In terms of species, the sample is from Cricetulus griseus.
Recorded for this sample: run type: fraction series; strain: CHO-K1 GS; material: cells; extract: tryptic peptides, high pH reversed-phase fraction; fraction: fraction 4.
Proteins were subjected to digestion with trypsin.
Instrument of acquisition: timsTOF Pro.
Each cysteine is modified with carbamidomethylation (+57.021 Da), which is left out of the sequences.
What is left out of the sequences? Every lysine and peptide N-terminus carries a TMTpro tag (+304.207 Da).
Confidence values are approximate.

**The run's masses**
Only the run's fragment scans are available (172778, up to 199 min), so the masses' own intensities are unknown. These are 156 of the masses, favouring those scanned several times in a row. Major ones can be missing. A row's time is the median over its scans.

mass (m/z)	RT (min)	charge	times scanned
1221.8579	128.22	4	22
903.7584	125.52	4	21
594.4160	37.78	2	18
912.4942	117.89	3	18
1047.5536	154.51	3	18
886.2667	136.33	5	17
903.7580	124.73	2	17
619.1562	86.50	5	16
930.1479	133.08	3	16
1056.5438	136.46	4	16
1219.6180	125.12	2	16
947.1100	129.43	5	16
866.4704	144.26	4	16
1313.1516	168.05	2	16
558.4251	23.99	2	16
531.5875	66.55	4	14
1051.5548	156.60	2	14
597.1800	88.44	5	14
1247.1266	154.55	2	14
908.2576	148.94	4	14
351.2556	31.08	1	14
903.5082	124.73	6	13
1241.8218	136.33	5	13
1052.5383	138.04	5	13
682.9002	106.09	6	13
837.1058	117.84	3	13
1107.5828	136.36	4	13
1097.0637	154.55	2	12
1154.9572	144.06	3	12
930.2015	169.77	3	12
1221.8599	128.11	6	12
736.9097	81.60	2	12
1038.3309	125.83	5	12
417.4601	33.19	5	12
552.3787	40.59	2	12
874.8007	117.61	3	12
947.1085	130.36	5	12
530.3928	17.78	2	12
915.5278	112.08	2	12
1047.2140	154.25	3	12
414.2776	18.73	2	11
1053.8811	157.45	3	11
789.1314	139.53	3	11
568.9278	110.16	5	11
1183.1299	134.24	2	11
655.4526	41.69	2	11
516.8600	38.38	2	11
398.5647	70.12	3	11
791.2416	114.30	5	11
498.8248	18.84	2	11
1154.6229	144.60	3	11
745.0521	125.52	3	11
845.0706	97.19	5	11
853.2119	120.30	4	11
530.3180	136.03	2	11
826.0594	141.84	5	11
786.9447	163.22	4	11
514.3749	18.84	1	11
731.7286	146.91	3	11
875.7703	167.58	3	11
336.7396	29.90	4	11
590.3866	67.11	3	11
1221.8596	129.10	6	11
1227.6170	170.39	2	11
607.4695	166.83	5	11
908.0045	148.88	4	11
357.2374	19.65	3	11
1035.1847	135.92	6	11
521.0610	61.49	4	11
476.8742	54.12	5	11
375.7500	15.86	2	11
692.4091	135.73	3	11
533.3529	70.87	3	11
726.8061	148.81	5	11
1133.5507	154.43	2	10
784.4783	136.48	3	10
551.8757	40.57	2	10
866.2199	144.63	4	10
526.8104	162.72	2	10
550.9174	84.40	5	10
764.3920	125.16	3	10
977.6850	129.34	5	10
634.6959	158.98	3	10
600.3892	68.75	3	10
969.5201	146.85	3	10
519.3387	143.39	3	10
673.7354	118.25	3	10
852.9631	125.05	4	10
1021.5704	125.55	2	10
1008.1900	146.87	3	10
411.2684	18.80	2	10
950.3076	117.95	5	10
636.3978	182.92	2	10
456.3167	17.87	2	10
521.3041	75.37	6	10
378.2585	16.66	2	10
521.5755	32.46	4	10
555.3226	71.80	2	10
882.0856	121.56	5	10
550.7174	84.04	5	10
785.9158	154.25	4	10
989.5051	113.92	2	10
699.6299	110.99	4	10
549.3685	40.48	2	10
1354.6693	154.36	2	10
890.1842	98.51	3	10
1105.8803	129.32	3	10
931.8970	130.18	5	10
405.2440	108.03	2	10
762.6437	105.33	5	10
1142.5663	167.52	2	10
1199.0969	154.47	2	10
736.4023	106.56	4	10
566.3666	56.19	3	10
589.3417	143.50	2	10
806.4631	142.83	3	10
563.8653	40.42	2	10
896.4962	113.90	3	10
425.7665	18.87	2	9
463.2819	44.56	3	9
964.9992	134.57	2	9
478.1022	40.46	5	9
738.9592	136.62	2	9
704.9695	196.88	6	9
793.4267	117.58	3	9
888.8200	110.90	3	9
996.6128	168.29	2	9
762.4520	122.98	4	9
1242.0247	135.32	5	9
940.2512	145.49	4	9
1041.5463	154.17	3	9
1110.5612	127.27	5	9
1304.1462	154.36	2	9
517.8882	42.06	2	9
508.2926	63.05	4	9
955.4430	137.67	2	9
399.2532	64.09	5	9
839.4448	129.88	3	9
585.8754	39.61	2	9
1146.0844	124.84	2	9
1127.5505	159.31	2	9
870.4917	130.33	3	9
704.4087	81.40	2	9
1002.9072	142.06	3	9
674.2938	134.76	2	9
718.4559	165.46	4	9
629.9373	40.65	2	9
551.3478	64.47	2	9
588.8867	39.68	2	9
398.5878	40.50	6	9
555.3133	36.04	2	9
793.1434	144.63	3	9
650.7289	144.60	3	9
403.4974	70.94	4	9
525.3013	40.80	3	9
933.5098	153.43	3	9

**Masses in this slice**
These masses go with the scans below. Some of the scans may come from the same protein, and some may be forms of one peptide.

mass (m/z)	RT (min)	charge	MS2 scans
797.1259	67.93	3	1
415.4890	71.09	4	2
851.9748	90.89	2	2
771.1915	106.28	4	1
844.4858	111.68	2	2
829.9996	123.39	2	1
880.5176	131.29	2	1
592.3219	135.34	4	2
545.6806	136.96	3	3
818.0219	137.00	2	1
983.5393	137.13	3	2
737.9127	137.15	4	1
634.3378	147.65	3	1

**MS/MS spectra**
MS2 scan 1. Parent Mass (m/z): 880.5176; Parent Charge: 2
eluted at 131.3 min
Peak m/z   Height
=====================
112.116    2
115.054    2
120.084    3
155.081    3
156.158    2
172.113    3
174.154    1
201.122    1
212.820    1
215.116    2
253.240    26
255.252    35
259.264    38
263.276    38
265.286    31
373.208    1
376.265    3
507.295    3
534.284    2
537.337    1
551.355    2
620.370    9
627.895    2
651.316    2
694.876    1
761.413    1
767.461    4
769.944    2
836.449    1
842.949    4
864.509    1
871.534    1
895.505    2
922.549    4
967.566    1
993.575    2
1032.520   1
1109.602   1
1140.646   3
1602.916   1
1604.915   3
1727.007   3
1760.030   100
Top hit: AMIFAGVDVTK
Match probability: 0.80
Source protein: Succinate dehydrogenase [ubiquinone] flavoprotein subunit, mitochondrial (Sdha, A0A3L7I877), if the peptide is right
Interpreted peaks: 922.549 y6 | 993.575 y7 +A | 1140.646 y8 +F | 507.295 b2 +AM | 620.370 b3 +I | 895.505 b6 +FAG | 1109.602 b8 +VD | 1760.030 parent

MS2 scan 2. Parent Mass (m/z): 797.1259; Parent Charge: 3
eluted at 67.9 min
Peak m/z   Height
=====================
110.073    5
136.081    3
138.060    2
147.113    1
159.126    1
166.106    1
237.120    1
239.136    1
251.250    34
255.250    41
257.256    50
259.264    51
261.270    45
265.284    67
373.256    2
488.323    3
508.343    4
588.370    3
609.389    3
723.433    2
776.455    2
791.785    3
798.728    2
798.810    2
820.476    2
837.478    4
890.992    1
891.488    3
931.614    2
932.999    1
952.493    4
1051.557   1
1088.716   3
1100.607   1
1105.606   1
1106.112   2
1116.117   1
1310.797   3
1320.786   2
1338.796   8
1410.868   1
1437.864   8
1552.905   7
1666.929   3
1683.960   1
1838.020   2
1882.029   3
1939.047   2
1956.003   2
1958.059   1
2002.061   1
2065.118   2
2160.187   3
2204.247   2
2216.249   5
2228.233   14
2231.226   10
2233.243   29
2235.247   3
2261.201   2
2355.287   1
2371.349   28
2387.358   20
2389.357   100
Top hit: KHTLSYVDNNTGK
Match probability: 0.90
Source protein: Succinate dehydrogenase [ubiquinone] flavoprotein subunit, mitochondrial (Sdha, A0A3L7I877)
Interpreted peaks: 508.343 y2 +GK | 609.389 y3 +T | 723.433 y4 +N | 837.478 y5 +N | 952.493 y6 +D | 1051.557 y7 +V | 488.323 b3 2+ +KHT | 1088.716 b4 +L | 588.370 b5 2+ +S | 1338.796 b6 +Y | 1437.864 b7 +V | 1552.905 b8 +D | 1666.929 b9 +N | 890.992 b10 2+ +N | 1882.029 b11 +T | 1939.047 b12 +G | 1320.786 b6-H2O | 932.999 b11-NH3 2+ | 1310.797 a6 | 2389.357 parent | 110.073 imm. H

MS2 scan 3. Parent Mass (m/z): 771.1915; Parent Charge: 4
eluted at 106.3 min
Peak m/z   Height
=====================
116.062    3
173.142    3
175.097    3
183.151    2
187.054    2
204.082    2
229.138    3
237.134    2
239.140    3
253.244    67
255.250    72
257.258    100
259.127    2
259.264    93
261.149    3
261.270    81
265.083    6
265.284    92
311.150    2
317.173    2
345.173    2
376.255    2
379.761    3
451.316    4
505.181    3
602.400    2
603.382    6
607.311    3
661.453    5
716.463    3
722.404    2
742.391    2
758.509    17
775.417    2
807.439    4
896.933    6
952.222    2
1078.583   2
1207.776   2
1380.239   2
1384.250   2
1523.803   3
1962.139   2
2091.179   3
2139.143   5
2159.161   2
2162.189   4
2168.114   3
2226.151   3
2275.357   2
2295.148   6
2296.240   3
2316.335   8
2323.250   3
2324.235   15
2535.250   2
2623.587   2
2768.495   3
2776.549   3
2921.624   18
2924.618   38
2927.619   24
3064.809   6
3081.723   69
Top hit: ACALSIAESCRPGDKVPPIK
Match probability: 0.90
Source protein: Succinate dehydrogenase [ubiquinone] flavoprotein subunit, mitochondrial (Sdha, A0A3L7I877)
Interpreted peaks: 451.316 y1 +K | 661.453 y3 +PI | 758.509 y4 +P | 379.761 y4 2+ | 1962.139 y12 | 2091.179 y13 +E | 2162.189 y14 +A | 376.255 b1 +A | 607.311 b3 +CA | 807.439 b5 +LS | 896.933 b14 2+ | 742.391 b15 3+ +K | 2324.235 b16 +V | 775.417 b16 3+ | 2296.240 a16 | 3081.723 parent

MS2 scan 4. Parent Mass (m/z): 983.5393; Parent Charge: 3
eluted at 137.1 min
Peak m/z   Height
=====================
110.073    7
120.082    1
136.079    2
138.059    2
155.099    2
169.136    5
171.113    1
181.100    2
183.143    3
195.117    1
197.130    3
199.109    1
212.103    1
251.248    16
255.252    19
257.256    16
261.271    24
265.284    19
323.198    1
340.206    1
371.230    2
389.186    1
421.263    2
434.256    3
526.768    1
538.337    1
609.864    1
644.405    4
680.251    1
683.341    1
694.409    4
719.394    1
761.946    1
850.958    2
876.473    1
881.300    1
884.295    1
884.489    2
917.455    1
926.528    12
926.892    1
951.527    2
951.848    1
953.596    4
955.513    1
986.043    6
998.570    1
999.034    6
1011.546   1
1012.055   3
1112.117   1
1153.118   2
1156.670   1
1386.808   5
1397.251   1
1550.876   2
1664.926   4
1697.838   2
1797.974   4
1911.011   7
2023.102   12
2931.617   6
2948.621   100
Top hit: EPIPVLPTVHYNMGGIPTNYK
Match probability: 0.90
Source protein: Succinate dehydrogenase [ubiquinone] flavoprotein subunit, mitochondrial (Sdha, A0A3L7I877)
Interpreted peaks: 926.528 y5 | 1153.118 y18 2+ | 434.256 b1 +E | 644.405 b3 +PI | 953.596 b6 +PVL | 694.409 b10 2+ | 1550.876 b11 +Y | 1664.926 b12 +N | 955.513 b15 2+ +MGG | 2023.102 b16 +I | 1012.055 b16 2+ | 2948.621 parent | 110.073 imm. H

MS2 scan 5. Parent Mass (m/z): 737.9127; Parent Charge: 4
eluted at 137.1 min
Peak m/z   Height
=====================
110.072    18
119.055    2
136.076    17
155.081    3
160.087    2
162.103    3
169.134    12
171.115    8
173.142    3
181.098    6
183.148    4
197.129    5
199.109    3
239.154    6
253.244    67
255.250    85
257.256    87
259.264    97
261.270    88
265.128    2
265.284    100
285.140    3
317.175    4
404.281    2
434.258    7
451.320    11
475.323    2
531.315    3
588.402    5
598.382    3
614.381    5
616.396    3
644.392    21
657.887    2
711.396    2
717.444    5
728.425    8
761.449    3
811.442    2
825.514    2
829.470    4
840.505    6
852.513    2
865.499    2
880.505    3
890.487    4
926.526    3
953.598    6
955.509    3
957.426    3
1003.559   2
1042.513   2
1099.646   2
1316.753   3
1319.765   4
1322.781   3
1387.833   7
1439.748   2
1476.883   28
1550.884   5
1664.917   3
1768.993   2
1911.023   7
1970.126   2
The same neutral mass as scan 4, in a different charge state and at about the same time. The peaks in common include that scan's b1, b3, b6, b11, b12, b15 2+ and y5.
Top hit: EPIPVLPTVHYNMGGIPTNYK
Match probability: 0.99
Source protein: Succinate dehydrogenase [ubiquinone] flavoprotein subunit, mitochondrial (Sdha, A0A3L7I877)
Interpreted peaks: 451.320 y1 +K | 614.381 y2 +Y | 728.425 y3 +N | 829.470 y4 +T | 926.526 y5 +P | 434.258 b1 +E | 531.315 b2 +P | 644.392 b3 +I | 840.505 b5 +PV | 953.598 b6 +L | 1387.833 b10 | 1550.884 b11 +Y | 1664.917 b12 +N | 955.509 b15 2+ +MGG | 711.396 y3-NH3 | 616.396 a3 | 110.072 imm. H | 136.076 imm. Y

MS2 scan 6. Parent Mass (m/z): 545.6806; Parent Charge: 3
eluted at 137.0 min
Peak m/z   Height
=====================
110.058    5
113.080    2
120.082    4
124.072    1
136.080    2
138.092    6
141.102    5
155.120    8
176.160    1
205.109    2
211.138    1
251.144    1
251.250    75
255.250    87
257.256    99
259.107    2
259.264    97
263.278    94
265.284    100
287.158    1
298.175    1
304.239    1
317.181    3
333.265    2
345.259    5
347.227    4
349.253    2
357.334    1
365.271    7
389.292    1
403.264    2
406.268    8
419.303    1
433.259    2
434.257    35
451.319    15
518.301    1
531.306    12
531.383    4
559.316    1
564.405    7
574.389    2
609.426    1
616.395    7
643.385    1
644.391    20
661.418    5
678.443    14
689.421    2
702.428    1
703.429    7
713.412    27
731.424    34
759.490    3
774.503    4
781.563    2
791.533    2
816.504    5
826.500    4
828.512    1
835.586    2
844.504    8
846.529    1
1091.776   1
Top hit: EPLSLINLK
Match probability: 0.99
Source protein: Serine/threonine-protein phosphatase PGAM5, mitochondrial (I79_008141, G3HCD3)
Interpreted peaks: 451.319 y1 +K | 564.405 y2 +L | 678.443 y3 +N | 791.533 y4 +I | 434.257 b1 +E | 531.306 b2 +P | 644.391 b3 +L | 731.424 b4 +S | 844.504 b5 +L | 661.418 y3-NH3 | 774.503 y4-NH3 | 713.412 b4-H2O | 826.500 b5-H2O | 406.268 a1 | 616.395 a3 | 703.429 a4 | 298.175 int PLS

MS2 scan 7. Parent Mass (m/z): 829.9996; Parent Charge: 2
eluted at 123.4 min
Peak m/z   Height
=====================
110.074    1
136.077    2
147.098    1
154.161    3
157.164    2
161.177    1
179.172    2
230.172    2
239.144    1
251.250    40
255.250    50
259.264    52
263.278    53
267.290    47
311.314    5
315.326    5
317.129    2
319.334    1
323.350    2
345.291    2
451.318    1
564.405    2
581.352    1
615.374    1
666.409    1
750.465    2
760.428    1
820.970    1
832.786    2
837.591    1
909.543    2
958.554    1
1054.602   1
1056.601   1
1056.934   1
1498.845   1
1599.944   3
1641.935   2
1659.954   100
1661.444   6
Top hit: ISQLYGELK
Match probability: 0.90
Source protein: Succinate dehydrogenase [ubiquinone] flavoprotein subunit, mitochondrial (Sdha, A0A3L7I877)
Interpreted peaks: 451.318 y1 +K | 564.405 y2 +L | 750.465 y4 +GE | 909.543 b5 | 615.374 b3-H2O | 136.077 imm. Y

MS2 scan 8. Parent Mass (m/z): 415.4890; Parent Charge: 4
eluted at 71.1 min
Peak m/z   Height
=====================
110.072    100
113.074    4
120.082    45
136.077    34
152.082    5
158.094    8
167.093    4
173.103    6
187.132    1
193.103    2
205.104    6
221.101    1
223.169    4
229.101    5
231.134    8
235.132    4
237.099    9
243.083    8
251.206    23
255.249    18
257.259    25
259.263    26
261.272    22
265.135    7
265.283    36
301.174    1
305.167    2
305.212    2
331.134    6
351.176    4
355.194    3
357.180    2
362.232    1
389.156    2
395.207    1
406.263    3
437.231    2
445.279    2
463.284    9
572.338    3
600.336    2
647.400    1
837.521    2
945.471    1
Top hit: no reliable match

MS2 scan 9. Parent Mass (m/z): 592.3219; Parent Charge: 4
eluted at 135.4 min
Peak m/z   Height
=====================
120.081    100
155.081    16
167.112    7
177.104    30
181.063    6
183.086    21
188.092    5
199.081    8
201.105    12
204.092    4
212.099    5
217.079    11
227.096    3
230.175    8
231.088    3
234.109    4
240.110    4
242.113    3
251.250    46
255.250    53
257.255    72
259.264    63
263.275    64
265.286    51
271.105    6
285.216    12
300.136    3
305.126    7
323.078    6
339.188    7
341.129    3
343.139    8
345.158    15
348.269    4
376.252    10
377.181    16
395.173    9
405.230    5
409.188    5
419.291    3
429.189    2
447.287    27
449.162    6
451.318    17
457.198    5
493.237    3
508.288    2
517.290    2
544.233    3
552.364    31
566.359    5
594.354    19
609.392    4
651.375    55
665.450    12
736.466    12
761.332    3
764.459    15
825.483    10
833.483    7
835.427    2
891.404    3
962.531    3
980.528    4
Top hit: AAFGLSEAGFNTACLTK
Match probability: 0.99
Source protein: Succinate dehydrogenase [ubiquinone] flavoprotein subunit, mitochondrial (Sdha, A0A3L7I877)
Interpreted peaks: 451.318 y1 +K | 552.364 y2 +T | 665.450 y3 +L | 825.483 y4 +C | 376.252 b1 +A | 447.287 b2 +A | 594.354 b3 +F | 651.375 b4 +G | 764.459 b5 +L | 980.528 b7 +SE | 833.483 b6-H2O | 962.531 b7-H2O | 419.291 a2 | 566.359 a3 | 736.466 a5 | 345.158 int ACL | 120.081 imm. F

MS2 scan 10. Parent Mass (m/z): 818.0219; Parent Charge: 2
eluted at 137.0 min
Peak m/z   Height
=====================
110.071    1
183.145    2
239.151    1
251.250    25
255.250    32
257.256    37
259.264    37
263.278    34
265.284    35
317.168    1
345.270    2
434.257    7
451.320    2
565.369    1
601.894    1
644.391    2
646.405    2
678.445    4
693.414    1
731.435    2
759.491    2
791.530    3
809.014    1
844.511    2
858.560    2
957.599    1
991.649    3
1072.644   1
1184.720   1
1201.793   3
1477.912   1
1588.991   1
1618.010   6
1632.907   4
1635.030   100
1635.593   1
Same neutral mass as scan 6, in a different charge state and at about the same time. Shared peaks include scan 6's b1, b3, b4, b5, y1, y3 and y4.
Top hit: EPLSLINLK
Match probability: 0.90
Source protein: Serine/threonine-protein phosphatase PGAM5, mitochondrial (I79_008141, G3HCD3)
Interpreted peaks: 451.320 y1 +K | 678.445 y3 +NL | 791.530 y4 +I | 991.649 y6 +SL | 1201.793 y8 +PL | 434.257 b1 +E | 644.391 b3 +PL | 731.435 b4 +S | 844.511 b5 +L | 957.599 b6 +I | 1184.720 b8 +NL | 809.014 parent-H2O 2+ | 1635.030 parent

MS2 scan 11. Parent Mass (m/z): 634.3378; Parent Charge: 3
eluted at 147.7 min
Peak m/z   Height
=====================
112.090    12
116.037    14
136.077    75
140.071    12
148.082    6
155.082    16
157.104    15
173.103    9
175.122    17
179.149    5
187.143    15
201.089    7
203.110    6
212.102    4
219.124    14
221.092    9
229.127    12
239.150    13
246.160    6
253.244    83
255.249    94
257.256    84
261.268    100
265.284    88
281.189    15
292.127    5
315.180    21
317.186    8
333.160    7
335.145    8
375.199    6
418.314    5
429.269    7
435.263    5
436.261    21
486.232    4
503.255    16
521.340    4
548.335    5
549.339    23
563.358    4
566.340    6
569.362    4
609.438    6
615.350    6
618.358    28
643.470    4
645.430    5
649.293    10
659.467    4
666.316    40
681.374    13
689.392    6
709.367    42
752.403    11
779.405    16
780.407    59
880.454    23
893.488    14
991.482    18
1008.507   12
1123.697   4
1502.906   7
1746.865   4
Top hit: MLCALQTIYGAEAR
Match probability: 0.99
Source protein: Succinate dehydrogenase [ubiquinone] flavoprotein subunit, mitochondrial (Sdha, A0A3L7I877)
Interpreted peaks: 175.122 y1 +R | 246.160 y2 +A | 375.199 y3 +E | 503.255 y5 +GA | 666.316 y6 +Y | 779.405 y7 +I | 880.454 y8 +T | 1008.507 y9 +Q | 436.261 b1 +M | 549.339 b2 +L | 709.367 b3 +C | 780.407 b4 +A | 893.488 b5 +L | 229.127 y2-NH3 | 486.232 y5-NH3 | 649.293 y6-NH3 | 991.482 y9-NH3 | 521.340 a2 | 681.374 a3 | 292.127 int YGA | 136.077 imm. Y

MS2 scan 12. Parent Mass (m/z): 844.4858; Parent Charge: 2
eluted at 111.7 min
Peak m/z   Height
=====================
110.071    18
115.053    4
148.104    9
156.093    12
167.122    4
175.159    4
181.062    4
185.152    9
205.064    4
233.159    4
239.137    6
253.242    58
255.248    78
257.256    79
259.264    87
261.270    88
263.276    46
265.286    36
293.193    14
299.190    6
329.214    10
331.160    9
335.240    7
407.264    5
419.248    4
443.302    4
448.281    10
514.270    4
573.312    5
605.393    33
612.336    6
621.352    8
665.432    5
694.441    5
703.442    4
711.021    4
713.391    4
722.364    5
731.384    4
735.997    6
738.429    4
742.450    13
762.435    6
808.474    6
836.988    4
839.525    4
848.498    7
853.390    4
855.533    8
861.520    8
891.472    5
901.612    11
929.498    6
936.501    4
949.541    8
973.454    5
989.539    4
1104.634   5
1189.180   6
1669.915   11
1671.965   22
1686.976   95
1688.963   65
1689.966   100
Top hit: none found

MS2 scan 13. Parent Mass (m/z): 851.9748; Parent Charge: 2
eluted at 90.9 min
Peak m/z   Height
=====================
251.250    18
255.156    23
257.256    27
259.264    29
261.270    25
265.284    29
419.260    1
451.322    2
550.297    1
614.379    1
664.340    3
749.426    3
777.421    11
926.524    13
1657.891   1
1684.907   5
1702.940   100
Compared with scan 5, the neutral mass is about 1245.69 Da lighter. Recurring here: that scan's y1, y2 and y5.
Top hit: NMGGIPTNYK
Match probability: 0.90
Source protein: Succinate dehydrogenase [ubiquinone] flavoprotein subunit, mitochondrial (Sdha, A0A3L7I877)
Interpreted peaks: 451.322 y1 +K | 614.379 y2 +Y | 926.524 y5 +PTN | 419.260 b1 +N | 550.297 b2 +M | 664.340 b4 +GG | 777.421 b5 +I | 749.426 a5 | 1702.940 parent

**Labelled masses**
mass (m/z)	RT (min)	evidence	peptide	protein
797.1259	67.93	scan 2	KHTLSYVDNNTGK	Sdha
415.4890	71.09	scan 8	unknown	-
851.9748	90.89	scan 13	NMGGIPTNYK	Sdha
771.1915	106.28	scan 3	ACALSIAESCRPGDKVPPIK	Sdha
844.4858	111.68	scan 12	unknown	-
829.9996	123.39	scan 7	ISQLYGELK	Sdha
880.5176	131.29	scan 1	AMIFAGVDVTK (uncertain)	Sdha, if the peptide is right
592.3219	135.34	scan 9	AAFGLSEAGFNTACLTK	Sdha
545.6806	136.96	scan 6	EPLSLINLK	Serine/threonine-protein phosphatase PGAM5, mitochondrial (G3HCD3)
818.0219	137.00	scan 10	EPLSLINLK	Serine/threonine-protein phosphatase PGAM5, mitochondrial (G3HCD3)
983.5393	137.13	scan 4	EPIPVLPTVHYNMGGIPTNYK	Sdha
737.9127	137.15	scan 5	EPIPVLPTVHYNMGGIPTNYK	Sdha
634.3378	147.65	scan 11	MLCALQTIYGAEAR	Sdha

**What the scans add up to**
- Scans 2, 3, 4, 5, 7, 9, 11 and 13: 7 peptides of Succinate dehydrogenase [ubiquinone] flavoprotein subunit, mitochondrial (Sdha, A0A3L7I877). These scans cover residues 76-92, 398-418, 466-485, 539-547, 572-585 and 624-636 of its 664 residues. Scan 1 may belong here too.